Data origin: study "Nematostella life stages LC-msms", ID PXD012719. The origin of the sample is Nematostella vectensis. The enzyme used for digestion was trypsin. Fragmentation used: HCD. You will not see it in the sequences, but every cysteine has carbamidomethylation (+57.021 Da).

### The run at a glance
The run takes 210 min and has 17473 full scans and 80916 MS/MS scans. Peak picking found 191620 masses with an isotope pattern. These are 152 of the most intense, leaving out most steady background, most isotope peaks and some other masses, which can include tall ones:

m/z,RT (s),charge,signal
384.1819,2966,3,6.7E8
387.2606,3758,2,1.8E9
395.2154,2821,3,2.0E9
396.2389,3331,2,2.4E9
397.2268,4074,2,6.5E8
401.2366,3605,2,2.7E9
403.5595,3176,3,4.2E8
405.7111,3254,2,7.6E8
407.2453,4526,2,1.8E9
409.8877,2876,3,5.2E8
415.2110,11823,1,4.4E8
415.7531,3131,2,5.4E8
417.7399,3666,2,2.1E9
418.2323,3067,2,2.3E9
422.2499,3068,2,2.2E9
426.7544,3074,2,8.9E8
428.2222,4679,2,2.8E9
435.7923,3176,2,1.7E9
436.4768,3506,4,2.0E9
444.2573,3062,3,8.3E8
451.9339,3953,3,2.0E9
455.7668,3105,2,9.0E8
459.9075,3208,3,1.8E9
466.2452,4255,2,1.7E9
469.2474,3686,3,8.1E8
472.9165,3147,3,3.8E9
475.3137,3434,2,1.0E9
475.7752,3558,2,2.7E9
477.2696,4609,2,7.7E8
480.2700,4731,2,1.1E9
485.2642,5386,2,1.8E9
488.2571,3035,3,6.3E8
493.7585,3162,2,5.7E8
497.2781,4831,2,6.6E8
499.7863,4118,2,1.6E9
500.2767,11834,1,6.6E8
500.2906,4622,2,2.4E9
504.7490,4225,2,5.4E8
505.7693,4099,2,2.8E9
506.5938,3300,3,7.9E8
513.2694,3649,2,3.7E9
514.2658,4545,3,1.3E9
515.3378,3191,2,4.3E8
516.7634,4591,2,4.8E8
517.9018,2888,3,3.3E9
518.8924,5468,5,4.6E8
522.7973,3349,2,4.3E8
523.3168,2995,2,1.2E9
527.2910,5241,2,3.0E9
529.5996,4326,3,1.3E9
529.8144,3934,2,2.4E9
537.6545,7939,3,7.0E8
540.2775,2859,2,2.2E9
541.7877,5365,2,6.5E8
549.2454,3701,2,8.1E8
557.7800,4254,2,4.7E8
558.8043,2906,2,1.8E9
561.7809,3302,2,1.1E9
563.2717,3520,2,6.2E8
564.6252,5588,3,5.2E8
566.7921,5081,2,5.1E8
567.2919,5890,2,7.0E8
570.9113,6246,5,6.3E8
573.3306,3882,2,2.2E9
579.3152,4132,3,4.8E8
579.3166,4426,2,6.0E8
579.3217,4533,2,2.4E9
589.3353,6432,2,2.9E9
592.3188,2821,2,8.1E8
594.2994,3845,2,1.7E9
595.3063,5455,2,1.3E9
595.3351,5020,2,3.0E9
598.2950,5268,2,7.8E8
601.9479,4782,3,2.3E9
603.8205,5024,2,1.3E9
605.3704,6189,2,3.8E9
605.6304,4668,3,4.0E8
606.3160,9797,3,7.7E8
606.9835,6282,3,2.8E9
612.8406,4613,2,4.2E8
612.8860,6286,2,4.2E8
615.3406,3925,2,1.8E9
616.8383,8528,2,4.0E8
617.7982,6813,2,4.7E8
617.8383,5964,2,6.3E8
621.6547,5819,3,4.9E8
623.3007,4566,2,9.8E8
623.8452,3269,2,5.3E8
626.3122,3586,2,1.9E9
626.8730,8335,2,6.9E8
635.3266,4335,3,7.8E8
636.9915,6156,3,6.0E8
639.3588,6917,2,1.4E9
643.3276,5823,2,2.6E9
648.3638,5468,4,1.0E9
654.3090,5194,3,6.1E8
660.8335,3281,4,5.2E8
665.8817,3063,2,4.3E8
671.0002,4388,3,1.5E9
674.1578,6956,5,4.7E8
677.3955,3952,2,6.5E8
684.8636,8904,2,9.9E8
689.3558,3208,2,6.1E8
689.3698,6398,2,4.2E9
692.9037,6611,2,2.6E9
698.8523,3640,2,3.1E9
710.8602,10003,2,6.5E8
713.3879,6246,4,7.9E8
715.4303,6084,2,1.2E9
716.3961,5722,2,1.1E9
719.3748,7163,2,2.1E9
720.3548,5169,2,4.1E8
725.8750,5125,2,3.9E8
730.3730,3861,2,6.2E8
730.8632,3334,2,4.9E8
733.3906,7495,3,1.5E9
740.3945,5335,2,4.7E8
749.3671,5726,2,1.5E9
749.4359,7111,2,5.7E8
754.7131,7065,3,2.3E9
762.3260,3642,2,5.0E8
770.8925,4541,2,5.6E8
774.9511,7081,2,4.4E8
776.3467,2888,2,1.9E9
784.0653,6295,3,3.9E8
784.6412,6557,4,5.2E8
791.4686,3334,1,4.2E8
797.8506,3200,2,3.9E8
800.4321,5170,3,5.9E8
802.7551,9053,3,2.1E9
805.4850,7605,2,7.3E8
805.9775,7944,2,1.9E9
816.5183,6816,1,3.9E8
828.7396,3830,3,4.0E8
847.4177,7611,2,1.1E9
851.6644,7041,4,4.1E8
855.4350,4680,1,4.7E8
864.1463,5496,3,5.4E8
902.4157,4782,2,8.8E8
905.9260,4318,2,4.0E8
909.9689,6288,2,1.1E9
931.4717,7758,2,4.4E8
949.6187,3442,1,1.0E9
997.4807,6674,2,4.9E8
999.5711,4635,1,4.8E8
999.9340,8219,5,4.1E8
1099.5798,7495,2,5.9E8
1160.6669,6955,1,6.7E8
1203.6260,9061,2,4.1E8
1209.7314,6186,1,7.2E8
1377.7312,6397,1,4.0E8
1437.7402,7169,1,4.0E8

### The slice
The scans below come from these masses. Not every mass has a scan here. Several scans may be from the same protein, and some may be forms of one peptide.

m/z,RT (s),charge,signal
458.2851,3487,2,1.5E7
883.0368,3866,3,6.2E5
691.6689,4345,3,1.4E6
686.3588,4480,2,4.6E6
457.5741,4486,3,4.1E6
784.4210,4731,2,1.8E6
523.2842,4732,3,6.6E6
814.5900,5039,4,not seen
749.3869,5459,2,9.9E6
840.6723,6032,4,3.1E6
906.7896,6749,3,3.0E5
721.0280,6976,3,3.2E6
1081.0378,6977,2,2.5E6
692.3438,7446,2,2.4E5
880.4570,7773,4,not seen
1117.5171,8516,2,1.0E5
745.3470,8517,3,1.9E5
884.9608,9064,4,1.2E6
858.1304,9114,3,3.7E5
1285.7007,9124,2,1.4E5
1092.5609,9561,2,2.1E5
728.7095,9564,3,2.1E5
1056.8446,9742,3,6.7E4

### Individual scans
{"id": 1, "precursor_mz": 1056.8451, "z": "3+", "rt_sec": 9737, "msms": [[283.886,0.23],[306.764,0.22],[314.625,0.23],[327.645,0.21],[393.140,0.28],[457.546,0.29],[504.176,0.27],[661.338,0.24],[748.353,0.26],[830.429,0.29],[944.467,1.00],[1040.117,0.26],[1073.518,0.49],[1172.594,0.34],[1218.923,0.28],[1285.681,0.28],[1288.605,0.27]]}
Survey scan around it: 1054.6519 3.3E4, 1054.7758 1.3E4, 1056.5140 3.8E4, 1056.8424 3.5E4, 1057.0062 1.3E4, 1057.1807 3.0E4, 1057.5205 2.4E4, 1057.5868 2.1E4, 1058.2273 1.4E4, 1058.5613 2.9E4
Interpretation: YNDIELVMDQEIYQQLVENGIDDALAR at M+1
Confidence: 0.85
Other candidates: n/a
Fragment annotation:
mz,ion
944.467,y9
1073.518,y10
1172.594,y11
830.429,y8
1285.681,y12
393.140,b3
504.176,MDQE internal
748.353,b6

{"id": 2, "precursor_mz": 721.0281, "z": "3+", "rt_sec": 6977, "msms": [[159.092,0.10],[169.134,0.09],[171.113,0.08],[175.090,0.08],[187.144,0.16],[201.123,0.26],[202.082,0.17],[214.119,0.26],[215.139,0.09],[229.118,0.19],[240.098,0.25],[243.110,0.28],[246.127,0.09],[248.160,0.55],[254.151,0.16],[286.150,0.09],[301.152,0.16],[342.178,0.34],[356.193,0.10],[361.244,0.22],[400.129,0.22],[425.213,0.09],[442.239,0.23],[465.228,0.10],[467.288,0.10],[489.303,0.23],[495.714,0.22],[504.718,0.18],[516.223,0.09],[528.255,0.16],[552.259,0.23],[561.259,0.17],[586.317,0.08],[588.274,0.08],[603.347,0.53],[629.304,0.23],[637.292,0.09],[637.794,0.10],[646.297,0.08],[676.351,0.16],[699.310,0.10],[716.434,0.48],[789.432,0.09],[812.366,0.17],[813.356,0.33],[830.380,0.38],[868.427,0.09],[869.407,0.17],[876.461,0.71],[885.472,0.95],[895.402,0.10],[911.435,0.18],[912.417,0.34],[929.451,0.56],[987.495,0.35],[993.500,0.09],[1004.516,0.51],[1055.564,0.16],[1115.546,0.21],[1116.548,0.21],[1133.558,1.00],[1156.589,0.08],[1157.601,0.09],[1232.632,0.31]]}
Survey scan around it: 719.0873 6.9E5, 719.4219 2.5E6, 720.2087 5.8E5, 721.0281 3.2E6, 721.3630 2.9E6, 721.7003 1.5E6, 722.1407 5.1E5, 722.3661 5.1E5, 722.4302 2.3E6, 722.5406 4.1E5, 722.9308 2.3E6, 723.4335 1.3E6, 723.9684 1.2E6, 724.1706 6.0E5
Interpretation: VNQWTSNVVEQCLNQLTK
Confidence: 0.99
Other candidates: n/a
Fragment annotation:
mz,ion
1133.558,y9
876.461,y7
929.451,b8
248.160,y2
603.347,y5
1004.516,y8
716.434,y6
830.380,b7
987.495,y8-NH3
342.178,b3
912.417,b8-NH3
813.356,b7-NH3
1232.632,y10
243.110,NQ internal
201.123,VE-CO internal
214.119,b2
489.303,y4
629.304,b5
361.244,y3
1116.548,y9-H2O isotope
1115.546,y9-H2O
229.118,VE internal
911.435,b8-H2O
812.366,b7-H2O
202.082,SN internal
187.144,LT-CO internal
528.255,b4
301.152,SNV internal
699.310,b6-NH3
159.092,immonium W
356.193,LNQ internal
215.139,LT internal
516.223,QCLN internal
586.317,y5-NH3

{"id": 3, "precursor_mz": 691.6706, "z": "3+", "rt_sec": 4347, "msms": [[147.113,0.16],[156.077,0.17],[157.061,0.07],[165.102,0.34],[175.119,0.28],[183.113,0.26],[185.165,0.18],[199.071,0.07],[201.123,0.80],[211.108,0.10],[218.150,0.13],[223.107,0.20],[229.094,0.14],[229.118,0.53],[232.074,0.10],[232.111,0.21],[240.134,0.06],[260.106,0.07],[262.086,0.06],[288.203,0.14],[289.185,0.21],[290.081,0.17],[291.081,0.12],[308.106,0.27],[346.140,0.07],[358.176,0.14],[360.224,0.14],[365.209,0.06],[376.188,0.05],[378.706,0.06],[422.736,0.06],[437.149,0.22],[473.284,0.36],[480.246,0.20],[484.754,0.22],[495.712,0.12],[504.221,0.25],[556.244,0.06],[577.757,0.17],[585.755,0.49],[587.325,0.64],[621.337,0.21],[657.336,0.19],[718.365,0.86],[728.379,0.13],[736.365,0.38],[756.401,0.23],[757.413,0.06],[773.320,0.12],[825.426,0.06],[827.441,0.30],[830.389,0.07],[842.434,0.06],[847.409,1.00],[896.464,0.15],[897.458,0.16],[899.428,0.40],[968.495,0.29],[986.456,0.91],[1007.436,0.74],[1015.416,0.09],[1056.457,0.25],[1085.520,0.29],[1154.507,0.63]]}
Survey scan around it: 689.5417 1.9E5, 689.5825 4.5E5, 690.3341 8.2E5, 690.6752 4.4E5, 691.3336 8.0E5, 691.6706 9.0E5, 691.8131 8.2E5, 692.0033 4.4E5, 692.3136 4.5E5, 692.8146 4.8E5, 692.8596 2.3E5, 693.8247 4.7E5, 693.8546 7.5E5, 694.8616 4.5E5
Interpretation: KHDIYVACVSYDNFAAAK at M+1
Confidence: 0.99
Other candidates: n/a
Fragment annotation:
mz,ion
986.456,y9
201.123,y2-NH3
899.428,y8
736.365,y7
827.441,b7
1085.520,y10
756.401,b6
289.185,y3
621.337,y6
657.336,b5
147.113,y1
360.224,y4
218.150,y2
378.706,b6++

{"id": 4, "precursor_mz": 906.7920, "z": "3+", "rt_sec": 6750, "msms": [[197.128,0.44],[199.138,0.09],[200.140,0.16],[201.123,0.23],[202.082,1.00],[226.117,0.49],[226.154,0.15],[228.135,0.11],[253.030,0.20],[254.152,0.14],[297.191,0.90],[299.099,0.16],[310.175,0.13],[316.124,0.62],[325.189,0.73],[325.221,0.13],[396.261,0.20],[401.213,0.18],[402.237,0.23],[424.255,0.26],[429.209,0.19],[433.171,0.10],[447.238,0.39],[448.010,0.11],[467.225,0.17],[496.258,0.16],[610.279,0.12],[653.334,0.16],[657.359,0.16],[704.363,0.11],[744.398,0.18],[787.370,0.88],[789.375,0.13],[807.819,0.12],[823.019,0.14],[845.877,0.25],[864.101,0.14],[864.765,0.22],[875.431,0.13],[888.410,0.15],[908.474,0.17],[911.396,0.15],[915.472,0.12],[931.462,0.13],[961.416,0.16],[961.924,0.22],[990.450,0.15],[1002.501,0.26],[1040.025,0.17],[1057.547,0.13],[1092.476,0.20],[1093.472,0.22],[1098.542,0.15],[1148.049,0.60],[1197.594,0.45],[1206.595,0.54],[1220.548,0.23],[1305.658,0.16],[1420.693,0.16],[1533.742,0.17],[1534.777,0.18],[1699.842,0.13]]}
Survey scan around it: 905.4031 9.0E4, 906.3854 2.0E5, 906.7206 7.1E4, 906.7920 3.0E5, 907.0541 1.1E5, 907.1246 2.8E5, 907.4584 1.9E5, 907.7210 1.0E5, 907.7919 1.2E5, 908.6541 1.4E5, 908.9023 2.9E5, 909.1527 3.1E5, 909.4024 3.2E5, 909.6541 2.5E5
Interpretation: AGPVVTDNGNFIIDVGFSKPQDWNK
Confidence: 0.99
Other candidates: n/a
Fragment annotation:
mz,ion
297.191,a4
787.370,y6
325.189,b4
1148.049,y20++
1206.595,y10
226.117,b3
1197.594,y21++
447.238,y3
1002.501,y8
424.255,b5
396.261,a5
1533.742,y13
1040.025,y18++
1305.658,y11
1420.693,y12
653.334,y11++
254.152,GPV internal
864.101,y23+++
1699.842,b17-NH3
915.472,y7

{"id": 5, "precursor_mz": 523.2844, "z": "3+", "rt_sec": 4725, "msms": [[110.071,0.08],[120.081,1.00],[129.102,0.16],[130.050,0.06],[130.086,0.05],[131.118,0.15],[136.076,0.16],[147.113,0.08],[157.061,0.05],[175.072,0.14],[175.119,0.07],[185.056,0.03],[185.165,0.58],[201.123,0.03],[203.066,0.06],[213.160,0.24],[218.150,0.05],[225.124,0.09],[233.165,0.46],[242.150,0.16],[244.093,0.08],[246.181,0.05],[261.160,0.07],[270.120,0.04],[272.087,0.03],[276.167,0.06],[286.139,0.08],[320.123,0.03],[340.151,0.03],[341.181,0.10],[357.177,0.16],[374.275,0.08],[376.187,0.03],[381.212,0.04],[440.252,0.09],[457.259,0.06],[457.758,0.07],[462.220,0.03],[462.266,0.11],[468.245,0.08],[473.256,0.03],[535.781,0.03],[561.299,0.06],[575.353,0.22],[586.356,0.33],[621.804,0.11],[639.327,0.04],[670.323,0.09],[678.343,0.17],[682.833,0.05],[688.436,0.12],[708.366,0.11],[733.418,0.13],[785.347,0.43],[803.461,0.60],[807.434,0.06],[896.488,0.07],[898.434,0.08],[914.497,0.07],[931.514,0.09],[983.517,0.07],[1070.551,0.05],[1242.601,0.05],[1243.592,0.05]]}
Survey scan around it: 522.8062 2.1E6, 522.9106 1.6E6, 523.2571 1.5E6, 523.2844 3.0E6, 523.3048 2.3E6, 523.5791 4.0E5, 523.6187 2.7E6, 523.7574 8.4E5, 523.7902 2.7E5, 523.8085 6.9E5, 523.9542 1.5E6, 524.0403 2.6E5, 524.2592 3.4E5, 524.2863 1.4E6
Interpretation: IVLGDSSYFPDKVK
Confidence: 0.99
Other candidates: n/a
Fragment annotation:
mz,ion
120.081,immonium F
185.165,a2
586.356,y5
213.160,b2
678.343,y12++
136.076,immonium Y
129.102,y1-H2O
175.072,SS internal
733.418,y6
621.804,y11++
341.181,PDK internal
440.252,PDKV internal
147.113,y1
286.139,LGD internal
374.275,y3
896.488,y7
983.517,y8
203.066,DS internal
130.086,y1-NH3
1242.601,y11
1070.551,y9
246.181,y2
157.061,SS-H2O internal
535.781,y9++
185.056,DS-H2O internal
Probable co-eluting peptide: IQDIISSIR/2 at m/z 522.81, with y1 175.119, b2 242.150, b3 357.177, y4 462.266, y5 575.353, y6 688.436, y7 803.461

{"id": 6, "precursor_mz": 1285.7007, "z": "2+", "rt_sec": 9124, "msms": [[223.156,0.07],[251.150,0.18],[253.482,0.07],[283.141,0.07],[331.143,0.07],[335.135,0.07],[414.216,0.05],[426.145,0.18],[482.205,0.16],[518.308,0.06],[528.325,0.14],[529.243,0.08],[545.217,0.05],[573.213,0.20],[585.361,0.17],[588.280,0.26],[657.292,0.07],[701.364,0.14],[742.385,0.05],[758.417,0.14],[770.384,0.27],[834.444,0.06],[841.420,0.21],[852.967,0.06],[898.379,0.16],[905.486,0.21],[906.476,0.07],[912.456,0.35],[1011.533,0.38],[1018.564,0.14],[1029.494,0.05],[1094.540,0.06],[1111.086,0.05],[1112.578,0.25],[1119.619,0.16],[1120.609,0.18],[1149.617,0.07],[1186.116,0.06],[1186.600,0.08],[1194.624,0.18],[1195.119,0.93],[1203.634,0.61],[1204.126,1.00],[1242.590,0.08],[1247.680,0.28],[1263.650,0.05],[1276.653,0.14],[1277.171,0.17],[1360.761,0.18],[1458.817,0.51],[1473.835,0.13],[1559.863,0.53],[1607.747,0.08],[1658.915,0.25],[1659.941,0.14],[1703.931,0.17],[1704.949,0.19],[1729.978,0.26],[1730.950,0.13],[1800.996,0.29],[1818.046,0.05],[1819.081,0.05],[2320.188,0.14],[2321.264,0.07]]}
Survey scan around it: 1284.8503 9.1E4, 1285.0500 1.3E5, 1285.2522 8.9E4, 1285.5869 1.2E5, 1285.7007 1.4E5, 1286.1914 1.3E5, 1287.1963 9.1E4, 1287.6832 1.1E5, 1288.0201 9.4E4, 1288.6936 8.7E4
Interpretation: HLYDQLAAVTPIVMALSAGTPVFR
Confidence: 0.90
Other candidates: n/a
Fragment annotation:
mz,ion
1559.863,y15
1458.817,y14
1011.533,b9
912.456,b8
1800.996,y18
770.384,b6
1729.978,y17
1112.578,b10
1658.915,y16
841.420,b7
251.150,b2
1277.171,prec-NH3++
1018.564,y10
529.243,b4
223.156,a2
657.292,b5
1149.617,y11
834.444,y8
518.308,y4
742.385,a6
414.216,b3

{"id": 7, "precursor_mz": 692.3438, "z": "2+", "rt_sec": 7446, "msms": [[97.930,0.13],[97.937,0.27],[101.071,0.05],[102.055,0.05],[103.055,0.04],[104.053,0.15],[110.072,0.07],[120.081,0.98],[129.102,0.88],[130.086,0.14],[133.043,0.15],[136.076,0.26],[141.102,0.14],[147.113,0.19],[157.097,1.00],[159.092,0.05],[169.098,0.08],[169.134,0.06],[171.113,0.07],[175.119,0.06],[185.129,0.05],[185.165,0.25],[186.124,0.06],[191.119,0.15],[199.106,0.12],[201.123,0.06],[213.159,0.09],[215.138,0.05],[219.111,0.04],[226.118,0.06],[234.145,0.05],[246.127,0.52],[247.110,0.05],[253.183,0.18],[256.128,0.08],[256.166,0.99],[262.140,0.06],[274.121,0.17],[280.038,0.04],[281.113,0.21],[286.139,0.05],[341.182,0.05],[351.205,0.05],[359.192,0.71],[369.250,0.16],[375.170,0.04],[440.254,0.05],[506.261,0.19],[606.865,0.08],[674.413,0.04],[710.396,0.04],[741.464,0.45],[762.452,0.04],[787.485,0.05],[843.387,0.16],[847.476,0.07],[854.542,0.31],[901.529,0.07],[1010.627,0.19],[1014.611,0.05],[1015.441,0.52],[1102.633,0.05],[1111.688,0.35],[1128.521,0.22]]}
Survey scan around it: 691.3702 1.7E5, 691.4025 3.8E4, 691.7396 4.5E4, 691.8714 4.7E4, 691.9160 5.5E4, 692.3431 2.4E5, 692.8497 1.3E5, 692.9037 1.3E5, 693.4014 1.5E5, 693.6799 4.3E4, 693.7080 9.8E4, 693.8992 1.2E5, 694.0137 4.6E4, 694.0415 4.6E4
Interpretation: (+43.01)-IVLGDSSYFPDK
Confidence: 0.90
Other candidates: n/a
Fragment annotation:
mz,ion
157.097,b1
256.166,b2
120.081,immonium F
129.102,a1
359.192,y3
1015.441,y9
136.076,immonium Y
185.165,VL-CO internal
1128.521,y10
506.261,y4
147.113,y1
843.387,y7
369.250,b3
130.086,y1-NH3
213.159,VL internal
171.113,LG internal
262.140,y2
341.182,y3-H2O
286.139,LGD internal

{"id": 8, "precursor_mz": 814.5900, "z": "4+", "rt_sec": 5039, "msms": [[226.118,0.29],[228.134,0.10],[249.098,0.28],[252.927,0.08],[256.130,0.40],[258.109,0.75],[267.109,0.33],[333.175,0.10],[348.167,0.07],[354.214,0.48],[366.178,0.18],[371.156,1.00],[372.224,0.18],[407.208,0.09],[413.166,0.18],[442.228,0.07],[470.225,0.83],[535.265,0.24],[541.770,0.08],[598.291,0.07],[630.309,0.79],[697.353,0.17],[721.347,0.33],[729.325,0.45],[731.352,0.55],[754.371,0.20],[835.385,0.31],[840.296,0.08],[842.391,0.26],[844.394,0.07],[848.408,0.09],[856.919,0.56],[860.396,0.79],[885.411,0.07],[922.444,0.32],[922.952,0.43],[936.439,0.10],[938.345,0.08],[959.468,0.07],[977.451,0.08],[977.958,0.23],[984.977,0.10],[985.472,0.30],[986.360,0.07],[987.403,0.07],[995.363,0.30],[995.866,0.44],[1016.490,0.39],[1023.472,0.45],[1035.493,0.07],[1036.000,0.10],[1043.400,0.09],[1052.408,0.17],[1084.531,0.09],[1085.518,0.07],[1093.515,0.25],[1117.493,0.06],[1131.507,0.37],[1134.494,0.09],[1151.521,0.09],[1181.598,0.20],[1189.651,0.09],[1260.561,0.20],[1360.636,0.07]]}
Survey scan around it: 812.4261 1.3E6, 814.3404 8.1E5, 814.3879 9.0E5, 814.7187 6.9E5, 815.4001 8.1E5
Interpretation: EHVDEDDEQYSDHFEN(+0.98)IQSTNWQTMR at M+1
Confidence: 0.65
Other candidates: EHVDEDDEQYSDHFENIQSTNWQTMR at M+2 0.15; EHVDEDDEQ(+0.98)YSDHFENIQSTNWQTMR at M+1 0.10
Deamidation and a 13C precursor both add about 1 Da.
Fragment annotation, taking the likeliest candidate:
mz,ion
1023.472,y8
995.866,b16++
721.347,y5
267.109,b2
835.385,y6
249.098,b2-H2O
535.265,y4
366.178,b3
1052.408,b17++
936.439,y7
1043.400,b17-H2O++
1151.521,y9
1134.494,y9-NH3
407.208,y3
840.296,b7
938.345,b15++
348.167,b3-H2O

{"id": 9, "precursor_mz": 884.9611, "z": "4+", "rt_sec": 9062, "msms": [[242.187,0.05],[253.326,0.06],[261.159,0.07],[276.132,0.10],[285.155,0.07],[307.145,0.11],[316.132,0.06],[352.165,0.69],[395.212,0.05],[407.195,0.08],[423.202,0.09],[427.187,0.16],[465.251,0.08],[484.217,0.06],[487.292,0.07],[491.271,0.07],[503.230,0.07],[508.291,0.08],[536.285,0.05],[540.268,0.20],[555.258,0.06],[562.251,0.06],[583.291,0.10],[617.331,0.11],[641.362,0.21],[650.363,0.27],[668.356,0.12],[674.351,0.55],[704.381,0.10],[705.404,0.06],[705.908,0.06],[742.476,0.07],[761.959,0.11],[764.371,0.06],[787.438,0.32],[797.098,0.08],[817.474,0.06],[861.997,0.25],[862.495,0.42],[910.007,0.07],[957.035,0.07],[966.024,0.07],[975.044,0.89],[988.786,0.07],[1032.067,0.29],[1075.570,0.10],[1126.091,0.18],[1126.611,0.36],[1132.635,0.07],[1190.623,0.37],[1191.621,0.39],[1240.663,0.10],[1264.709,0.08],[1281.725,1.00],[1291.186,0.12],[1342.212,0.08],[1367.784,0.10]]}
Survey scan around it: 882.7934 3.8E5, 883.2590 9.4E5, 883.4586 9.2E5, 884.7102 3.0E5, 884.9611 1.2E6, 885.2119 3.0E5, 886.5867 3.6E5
Interpretation: GFFIASVMTTVETSNPEAELKPGLNLLGPIMEK at M+3
Confidence: 0.98
Other candidates: n/a
Fragment annotation:
mz,ion
1281.725,y12
975.044,y18++
352.165,b3
674.351,y6
862.495,y16++ isotope
1190.623,y22++
787.438,y7
1032.067,y19++
650.363,y18+++
861.997,y16++
641.362,y12++
540.268,PEAEL internal
1126.091,y21++
668.356,PEAELK internal
761.959,y14++
617.331,y5
704.381,b7-H2O
1075.570,y20++
508.291,a5
465.251,b4
1264.709,y12-NH3
407.195,y3
966.024,y18-H2O++
261.159,FI internal
285.155,GLN internal
705.908,y13++ isotope
817.474,y15-H2O++
705.404,y13++
536.285,b5
242.187,LK internal

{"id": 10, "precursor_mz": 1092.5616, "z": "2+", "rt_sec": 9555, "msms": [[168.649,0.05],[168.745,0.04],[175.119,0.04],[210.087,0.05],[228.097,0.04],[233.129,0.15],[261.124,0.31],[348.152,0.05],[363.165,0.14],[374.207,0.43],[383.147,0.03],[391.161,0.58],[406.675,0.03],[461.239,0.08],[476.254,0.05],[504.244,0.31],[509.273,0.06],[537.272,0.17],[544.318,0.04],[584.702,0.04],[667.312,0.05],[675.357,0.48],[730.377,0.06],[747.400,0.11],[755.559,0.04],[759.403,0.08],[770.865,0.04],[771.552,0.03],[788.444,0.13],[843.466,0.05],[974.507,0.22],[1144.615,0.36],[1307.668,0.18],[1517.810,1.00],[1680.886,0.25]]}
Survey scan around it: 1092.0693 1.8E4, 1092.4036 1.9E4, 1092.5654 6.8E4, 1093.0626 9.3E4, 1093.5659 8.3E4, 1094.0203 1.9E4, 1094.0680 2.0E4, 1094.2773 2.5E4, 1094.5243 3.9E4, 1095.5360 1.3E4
Interpretation: (+43.01)-SPYLYPLYGLGEIPQGFAR
Confidence: 0.90
Other candidates: n/a
Fragment annotation:
mz,ion
1517.810,y14
391.161,b3
675.357,y6
374.207,PYL internal
1144.615,y11
261.124,PY internal
504.244,b4
1680.886,y15
974.507,y9
1307.668,y12
537.272,PYLY internal
233.129,PY-CO internal
363.165,a3
788.444,y7
759.403,y14++
667.312,b5
210.087,b2-H2O
476.254,a4
228.097,b2
175.119,y1

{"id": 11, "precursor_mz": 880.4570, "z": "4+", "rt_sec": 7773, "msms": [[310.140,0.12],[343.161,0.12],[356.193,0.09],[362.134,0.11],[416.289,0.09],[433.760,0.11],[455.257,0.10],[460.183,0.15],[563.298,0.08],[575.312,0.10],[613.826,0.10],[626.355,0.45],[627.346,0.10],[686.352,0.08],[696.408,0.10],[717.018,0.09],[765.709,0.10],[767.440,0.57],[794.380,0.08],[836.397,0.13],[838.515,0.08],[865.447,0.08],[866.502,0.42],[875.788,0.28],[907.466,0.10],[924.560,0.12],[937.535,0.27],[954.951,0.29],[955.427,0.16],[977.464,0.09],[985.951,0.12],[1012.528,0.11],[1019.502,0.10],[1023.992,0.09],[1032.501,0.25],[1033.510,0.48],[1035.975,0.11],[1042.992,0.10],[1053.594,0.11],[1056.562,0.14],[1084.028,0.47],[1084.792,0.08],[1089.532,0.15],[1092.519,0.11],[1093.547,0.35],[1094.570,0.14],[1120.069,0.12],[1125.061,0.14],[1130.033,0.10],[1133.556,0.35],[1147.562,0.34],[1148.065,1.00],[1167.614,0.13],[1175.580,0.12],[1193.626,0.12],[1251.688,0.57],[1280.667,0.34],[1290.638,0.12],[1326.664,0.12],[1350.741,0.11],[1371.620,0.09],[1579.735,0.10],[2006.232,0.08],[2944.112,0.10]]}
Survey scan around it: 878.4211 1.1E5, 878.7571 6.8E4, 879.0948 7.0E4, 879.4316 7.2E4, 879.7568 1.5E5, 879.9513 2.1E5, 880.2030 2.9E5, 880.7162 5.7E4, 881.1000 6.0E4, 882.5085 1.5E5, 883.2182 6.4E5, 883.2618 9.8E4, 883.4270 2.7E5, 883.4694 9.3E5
Interpretation: LRESPIAVATEQANEQHYEVPTEFFLTVLGK at M+2
Confidence: 0.90
Other candidates: n/a
Fragment annotation:
mz,ion
767.440,b7
1251.688,y11
1084.028,b19++
626.355,y11++
866.502,b8
1133.556,b20++
937.535,b9
1125.061,b20-NH3++
1167.614,b11
924.560,y8
1290.638,y22++
1175.580,y20++
433.760,b8++
1053.594,y9
1350.741,y12
575.312,b11-H2O++
1019.502,b18++
696.408,b6
416.289,y4
838.515,a8

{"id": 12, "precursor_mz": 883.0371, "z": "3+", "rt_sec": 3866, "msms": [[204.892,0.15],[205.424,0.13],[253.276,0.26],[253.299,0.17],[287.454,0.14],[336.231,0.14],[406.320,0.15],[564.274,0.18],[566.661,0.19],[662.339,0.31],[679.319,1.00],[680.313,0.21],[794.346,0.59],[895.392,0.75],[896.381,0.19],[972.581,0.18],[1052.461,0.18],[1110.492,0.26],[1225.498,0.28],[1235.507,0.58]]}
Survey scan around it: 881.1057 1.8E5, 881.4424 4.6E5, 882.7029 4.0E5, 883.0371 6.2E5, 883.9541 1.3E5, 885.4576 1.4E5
Interpretation: NGAGLHTSSSCYWDNTTDGSCTVR at M+1
Confidence: 0.85
Other candidates: n/a
Fragment annotation:
mz,ion
679.319,y6
895.392,y8
794.346,y7
1235.507,b12
1225.498,y11
1110.492,y10

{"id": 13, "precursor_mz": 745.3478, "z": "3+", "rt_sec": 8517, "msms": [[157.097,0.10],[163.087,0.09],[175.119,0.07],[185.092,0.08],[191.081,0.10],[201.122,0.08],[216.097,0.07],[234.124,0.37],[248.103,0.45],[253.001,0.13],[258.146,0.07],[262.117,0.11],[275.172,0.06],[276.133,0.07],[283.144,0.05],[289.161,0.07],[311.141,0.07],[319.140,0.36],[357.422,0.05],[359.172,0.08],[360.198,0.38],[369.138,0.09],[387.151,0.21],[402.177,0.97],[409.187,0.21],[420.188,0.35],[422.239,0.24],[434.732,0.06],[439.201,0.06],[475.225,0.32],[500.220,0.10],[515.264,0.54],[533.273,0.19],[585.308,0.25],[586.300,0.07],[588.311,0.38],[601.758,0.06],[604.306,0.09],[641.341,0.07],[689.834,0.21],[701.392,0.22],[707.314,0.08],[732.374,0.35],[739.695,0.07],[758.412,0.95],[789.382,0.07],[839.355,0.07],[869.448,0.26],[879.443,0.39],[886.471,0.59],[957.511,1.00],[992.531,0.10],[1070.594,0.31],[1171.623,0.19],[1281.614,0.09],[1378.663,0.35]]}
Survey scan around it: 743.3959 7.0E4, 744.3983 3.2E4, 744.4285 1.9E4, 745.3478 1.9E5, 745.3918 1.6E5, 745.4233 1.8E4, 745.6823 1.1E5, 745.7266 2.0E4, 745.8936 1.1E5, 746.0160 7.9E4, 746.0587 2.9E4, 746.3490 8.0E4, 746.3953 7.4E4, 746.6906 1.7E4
Interpretation: NFFTGGTMPSSDLFFYFQK
Confidence: 0.99
Other candidates: n/a
Fragment annotation:
mz,ion
879.443,y6
234.124,a2
732.374,y5
1378.663,y11
585.308,y4
422.239,y3
409.187,b3
387.151,PSSD internal
689.834,y11++
262.117,b2
992.531,y7
1281.614,y10
707.314,b7-H2O
216.097,TGG internal
258.146,y2-NH3
839.355,b8-NH3
439.201,YFQ internal
275.172,y2

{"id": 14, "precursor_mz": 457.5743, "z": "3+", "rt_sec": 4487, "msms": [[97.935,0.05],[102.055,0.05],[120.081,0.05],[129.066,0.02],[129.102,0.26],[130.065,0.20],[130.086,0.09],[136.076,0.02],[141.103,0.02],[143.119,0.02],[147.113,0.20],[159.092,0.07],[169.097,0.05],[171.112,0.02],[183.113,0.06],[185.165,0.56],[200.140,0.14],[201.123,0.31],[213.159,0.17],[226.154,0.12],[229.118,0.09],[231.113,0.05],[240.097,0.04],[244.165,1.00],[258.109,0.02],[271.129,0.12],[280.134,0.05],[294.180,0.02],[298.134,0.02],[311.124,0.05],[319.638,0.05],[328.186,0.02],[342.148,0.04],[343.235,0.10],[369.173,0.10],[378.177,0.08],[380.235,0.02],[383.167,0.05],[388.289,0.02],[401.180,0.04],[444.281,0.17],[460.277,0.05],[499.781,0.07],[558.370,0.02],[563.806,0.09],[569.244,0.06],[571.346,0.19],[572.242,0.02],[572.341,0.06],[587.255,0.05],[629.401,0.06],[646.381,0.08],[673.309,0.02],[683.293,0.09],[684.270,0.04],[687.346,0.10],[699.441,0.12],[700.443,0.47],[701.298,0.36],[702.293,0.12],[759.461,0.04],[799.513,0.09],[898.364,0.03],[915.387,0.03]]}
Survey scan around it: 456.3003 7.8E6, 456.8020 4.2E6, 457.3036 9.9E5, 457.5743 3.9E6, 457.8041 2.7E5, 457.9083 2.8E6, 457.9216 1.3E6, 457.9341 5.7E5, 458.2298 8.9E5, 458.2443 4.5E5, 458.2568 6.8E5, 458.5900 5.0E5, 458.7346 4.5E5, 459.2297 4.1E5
Interpretation: ERDWNVDLVPK
Confidence: 0.99
Other candidates: n/a
Fragment annotation:
mz,ion
244.165,y2
701.298,b5
129.102,y1-H2O
147.113,y1
571.346,y5
226.154,y2-H2O
343.235,y3
130.086,y1-NH3
683.293,b5-H2O
159.092,immonium W
569.244,b4-H2O
383.167,b3-H2O
102.055,a1
587.255,b4
342.148,b5-H2O++
684.270,b5-NH3
401.180,b3
915.387,b7
898.364,b7-NH3
328.186,VDL internal
673.309,a5

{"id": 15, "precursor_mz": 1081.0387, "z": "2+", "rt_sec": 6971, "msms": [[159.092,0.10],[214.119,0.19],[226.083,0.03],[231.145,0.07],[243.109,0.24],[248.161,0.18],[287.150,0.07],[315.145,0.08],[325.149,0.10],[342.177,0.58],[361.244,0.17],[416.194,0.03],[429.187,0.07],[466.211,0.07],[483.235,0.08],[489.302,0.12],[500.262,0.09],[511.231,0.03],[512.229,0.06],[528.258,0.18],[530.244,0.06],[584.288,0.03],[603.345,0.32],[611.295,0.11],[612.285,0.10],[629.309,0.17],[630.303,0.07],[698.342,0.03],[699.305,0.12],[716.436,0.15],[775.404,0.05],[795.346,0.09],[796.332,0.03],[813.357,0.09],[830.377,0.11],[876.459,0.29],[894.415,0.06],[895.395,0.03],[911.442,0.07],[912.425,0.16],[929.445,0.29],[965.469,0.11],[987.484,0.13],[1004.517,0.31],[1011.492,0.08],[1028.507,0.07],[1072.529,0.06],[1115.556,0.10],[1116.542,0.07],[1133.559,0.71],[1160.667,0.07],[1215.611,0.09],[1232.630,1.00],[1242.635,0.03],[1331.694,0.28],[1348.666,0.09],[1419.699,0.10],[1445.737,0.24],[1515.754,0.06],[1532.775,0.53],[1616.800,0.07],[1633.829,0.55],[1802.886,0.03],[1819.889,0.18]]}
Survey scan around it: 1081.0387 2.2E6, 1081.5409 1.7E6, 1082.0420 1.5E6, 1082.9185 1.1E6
Same neutral mass as scan 2, in a different charge state and at about the same time. Shared peaks include that scan's y3, y4, y5, y6, y7, y8, y9 and y10.
Interpretation: VNQWTSNVVEQCLNQLTK
Confidence: 0.99
Other candidates: n/a
Fragment annotation:
mz,ion
1232.630,y10
1133.559,y9
342.177,b3
1633.829,y14
1532.775,y13
603.345,y5
1004.517,y8
876.459,y7
929.445,b8
1331.694,y11
243.109,NQ internal
1445.737,y12
214.119,b2
528.258,b4
248.161,y2
1819.889,y15
361.244,y3
629.309,b5
912.425,b8-NH3
716.436,y6
987.484,y8-NH3
699.305,b6-NH3
489.302,y4
611.295,b5-H2O
965.469,y16-H2O++
830.377,b7
325.149,b3-NH3
159.092,immonium W
612.285,b5-NH3
1115.556,y9-H2O
500.262,a4
1215.611,y10-NH3
813.357,b7-NH3
315.145,QW internal
1011.492,b9-NH3
429.187,NQW internal
1116.542,y9-NH3
287.150,QW-CO internal
911.442,b8-H2O
1616.800,y14-NH3
1028.507,b9
1072.529,prec-NH3++
1515.754,y13-NH3
511.231,b4-NH3
416.194,QWT internal
1802.886,y15-NH3

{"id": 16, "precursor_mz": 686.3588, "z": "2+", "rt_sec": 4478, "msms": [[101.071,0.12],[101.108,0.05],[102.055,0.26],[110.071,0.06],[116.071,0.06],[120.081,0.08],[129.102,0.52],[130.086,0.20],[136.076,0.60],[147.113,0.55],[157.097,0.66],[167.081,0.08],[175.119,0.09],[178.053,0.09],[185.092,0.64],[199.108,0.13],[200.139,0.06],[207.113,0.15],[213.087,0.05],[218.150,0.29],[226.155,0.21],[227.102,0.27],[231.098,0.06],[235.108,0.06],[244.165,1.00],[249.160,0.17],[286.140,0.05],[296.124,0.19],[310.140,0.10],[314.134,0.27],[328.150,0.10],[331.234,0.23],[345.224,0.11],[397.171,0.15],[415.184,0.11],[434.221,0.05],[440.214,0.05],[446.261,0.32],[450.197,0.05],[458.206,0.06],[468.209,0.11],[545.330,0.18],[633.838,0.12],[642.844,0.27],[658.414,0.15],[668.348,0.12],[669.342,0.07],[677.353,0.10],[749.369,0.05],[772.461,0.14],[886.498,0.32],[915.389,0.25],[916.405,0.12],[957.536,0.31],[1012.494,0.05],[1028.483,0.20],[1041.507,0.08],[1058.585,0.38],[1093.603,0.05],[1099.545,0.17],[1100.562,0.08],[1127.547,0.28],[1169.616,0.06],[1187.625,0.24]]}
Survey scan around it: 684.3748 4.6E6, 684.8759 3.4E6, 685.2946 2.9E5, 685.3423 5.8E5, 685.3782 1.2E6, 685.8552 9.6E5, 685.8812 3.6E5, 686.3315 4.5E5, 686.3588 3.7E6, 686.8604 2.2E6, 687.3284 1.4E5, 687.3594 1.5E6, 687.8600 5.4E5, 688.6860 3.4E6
Interpretation: ERDWNVDLVPK at M+1
Confidence: 0.65
Other candidates: n/a
Fragment annotation:
mz,ion
244.165,y2
147.113,y1
129.102,y1-H2O
1127.547,b9
102.055,a1
915.389,b7
226.155,y2-H2O
1028.483,b8
130.086,y1-NH3
1099.545,a9
677.353,prec-NH3++
458.206,b7++
101.108,immonium K

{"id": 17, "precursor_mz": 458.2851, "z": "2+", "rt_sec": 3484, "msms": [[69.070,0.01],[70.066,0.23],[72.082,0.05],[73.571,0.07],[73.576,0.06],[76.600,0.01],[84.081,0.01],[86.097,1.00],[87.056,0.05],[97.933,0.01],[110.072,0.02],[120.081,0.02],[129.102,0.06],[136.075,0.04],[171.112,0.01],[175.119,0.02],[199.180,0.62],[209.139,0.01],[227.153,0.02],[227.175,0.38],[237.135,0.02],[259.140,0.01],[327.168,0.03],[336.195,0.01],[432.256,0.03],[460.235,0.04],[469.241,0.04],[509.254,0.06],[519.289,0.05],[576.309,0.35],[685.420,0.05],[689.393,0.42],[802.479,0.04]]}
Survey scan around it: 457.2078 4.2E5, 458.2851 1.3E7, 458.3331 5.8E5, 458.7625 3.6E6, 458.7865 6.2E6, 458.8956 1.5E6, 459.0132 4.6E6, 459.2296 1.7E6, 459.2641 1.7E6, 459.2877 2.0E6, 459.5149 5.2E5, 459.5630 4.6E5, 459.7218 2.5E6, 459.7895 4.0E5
Interpretation: ILIGSGVTR
Confidence: 0.99
Other candidates: n/a
Fragment annotation:
mz,ion
86.097,immonium L/I
199.180,a2
689.393,y7
227.175,b2
576.309,y6
72.082,immonium V
519.289,y5
802.479,y8
432.256,y4
175.119,y1
259.140,y2-NH3
336.195,y7-H2O++
171.112,IG internal

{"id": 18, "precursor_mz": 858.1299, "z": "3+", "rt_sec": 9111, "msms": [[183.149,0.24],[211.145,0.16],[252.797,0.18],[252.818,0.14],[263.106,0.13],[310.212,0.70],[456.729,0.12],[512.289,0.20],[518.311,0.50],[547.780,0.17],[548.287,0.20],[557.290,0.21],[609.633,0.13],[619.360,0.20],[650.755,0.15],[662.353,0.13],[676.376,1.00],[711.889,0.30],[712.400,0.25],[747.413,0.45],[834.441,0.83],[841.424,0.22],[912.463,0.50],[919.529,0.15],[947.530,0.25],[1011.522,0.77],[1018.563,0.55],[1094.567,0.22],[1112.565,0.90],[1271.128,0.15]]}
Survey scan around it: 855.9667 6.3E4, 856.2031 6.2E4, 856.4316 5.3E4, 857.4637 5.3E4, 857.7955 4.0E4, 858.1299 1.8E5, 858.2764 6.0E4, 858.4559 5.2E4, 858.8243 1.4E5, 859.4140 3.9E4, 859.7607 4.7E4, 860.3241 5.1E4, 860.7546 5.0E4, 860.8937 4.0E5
Interpretation: HLYDQLAAVTPIVMALSAGTPVFR at M+2
Confidence: 0.90
Other candidates: n/a
Fragment annotation:
mz,ion
676.376,y6
1112.565,b10
834.441,y8
1011.522,b9
310.212,PIV internal
1018.563,y10
912.463,b8
518.311,y4
747.413,y7
947.530,y9
183.149,PI-CO internal
841.424,b7
1094.567,b10-H2O
619.360,y5
512.289,PIVMA internal
548.287,b10-NH3++
547.780,b10-H2O++
211.145,PI internal
456.729,b8++

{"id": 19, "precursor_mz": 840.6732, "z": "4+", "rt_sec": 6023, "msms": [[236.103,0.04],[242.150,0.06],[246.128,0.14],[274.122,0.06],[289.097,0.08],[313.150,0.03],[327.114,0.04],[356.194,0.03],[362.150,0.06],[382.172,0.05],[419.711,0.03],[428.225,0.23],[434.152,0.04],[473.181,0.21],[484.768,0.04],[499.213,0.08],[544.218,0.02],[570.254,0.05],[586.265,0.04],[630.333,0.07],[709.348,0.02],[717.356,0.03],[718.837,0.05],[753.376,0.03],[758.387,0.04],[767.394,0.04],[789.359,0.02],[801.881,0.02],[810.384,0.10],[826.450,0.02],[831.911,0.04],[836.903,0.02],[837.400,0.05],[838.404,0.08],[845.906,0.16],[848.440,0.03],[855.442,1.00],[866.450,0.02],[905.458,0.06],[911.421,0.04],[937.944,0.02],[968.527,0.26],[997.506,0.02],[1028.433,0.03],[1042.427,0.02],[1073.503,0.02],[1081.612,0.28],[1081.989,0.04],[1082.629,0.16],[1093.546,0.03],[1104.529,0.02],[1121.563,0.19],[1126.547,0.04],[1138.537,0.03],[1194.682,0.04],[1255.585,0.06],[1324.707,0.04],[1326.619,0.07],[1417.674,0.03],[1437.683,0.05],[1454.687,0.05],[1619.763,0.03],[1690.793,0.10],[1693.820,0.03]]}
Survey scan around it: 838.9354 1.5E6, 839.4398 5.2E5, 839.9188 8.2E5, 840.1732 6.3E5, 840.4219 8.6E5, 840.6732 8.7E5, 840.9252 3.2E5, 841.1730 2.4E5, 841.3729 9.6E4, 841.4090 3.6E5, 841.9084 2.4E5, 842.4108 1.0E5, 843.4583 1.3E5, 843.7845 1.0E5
Interpretation: CICLLNHPIPNTADAPSCQIIIPQNQVNR at M+3
Confidence: 0.99
Other candidates: n/a
Fragment annotation:
mz,ion
855.442,y7
1081.612,y9
968.527,y8
428.225,y7++
473.181,PSCQ internal
1121.563,b9
845.906,b15++
246.128,a2
1690.793,b15
810.384,b14++
499.213,PNTAD internal
289.097,CQ internal
630.333,y5
274.122,b2
242.150,QI internal
570.254,PNTADA internal
837.400,b15-NH3++
586.265,PSCQI internal
911.421,b7
484.768,y8++
1194.682,y10
434.152,b3
758.387,y6
1081.989,b19++
717.356,b12++
419.711,y7-NH3++
1619.763,b14
1138.537,b20++
313.150,PNT internal
836.903,b15-H2O++
937.944,b17++
801.881,b14-NH3++
1104.529,b9-NH3

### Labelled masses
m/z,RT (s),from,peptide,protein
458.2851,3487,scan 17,ILIGSGVTR,Rab GDP dissociation inhibitor (A7RW44)
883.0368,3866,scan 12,NGAGLHTSSSCYWDNTTDGSCTVR at M+1,Dynein light chain Tctex-type 1 (A7S9M2)
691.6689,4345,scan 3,KHDIYVACVSYDNFAAAK at M+1,Rab GDP dissociation inhibitor (A7RW44)
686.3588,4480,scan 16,ERDWNVDLVPK at M+1 (uncertain),"Rab GDP dissociation inhibitor (A7RW44), if the peptide is right"
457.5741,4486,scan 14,ERDWNVDLVPK,Rab GDP dissociation inhibitor (A7RW44)
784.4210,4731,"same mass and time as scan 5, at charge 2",IVLGDSSYFPDKVK,Rab GDP dissociation inhibitor (A7RW44)
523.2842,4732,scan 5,IVLGDSSYFPDKVK,Rab GDP dissociation inhibitor (A7RW44)
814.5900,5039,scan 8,EHVDEDDEQYSDHFEN(+0.98)IQSTNWQTMR at M+1 (uncertain),Glutamate--cysteine ligase (A7RQE0)
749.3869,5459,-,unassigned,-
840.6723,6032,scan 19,CICLLNHPIPNTADAPSCQIIIPQNQVNR at M+3,Rab GDP dissociation inhibitor (A7RW44)
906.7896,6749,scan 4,AGPVVTDNGNFIIDVGFSKPQDWNK,Ribose-5-phosphate isomerase (A7SX61)
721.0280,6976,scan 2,VNQWTSNVVEQCLNQLTK,Dynein light chain Tctex-type 1 (A7S9M2)
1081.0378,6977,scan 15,VNQWTSNVVEQCLNQLTK,Dynein light chain Tctex-type 1 (A7S9M2)
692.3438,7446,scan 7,(+43.01)-IVLGDSSYFPDK,Rab GDP dissociation inhibitor (A7RW44)
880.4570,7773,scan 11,LRESPIAVATEQANEQHYEVPTEFFLTVLGK at M+2,(S)-coclaurine-N-methyltransferase (A7RFL5)
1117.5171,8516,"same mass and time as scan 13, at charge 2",NFFTGGTMPSSDLFFYFQK,(S)-coclaurine-N-methyltransferase (A7RFL5)
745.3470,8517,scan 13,NFFTGGTMPSSDLFFYFQK,(S)-coclaurine-N-methyltransferase (A7RFL5)
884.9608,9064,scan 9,GFFIASVMTTVETSNPEAELKPGLNLLGPIMEK at M+3,Rab GDP dissociation inhibitor (A7RW44)
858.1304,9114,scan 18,HLYDQLAAVTPIVMALSAGTPVFR at M+2,Glutamate--cysteine ligase (A7RQE0)
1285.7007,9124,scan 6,HLYDQLAAVTPIVMALSAGTPVFR,Glutamate--cysteine ligase (A7RQE0)
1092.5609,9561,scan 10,(+43.01)-SPYLYPLYGLGEIPQGFAR,Rab GDP dissociation inhibitor (A7RW44)
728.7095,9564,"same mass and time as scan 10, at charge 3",(+43.01)-SPYLYPLYGLGEIPQGFAR,Rab GDP dissociation inhibitor (A7RW44)
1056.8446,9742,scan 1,YNDIELVMDQEIYQQLVENGIDDALAR at M+1,Glutamate--cysteine ligase (A7RQE0)

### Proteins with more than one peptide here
- Scans 1, 6, 8 and 18: 3 peptides of Glutamate--cysteine ligase (NEMVEDRAFT_v1g180776, A7RQE0). These scans cover residues 266-289, 345-371 and 387-412 of its 639 residues.
- Scans 2, 12 and 15: 2 peptides of Dynein light chain Tctex-type 1 (NEMVEDRAFT_v1g208897, A7S9M2). These scans cover residues 39-56 and 73-96 of its 113 residues.
- Scans 3, 5, 7, 9, 10, 14, 17 and 19: 8 peptides of Rab GDP dissociation inhibitor (NEMVEDRAFT_v1g163393, A7RW44). These scans cover residues 72-82, 93-101, 225-243, 283-296 and 304-383 of its 446 residues. Scan 16 may belong here too.
- Scans 11 and 13: 2 peptides of (S)-coclaurine-N-methyltransferase (NEMVEDRAFT_v1g237881, A7RFL5). These scans cover residues 50-80 and 244-262 of its 349 residues.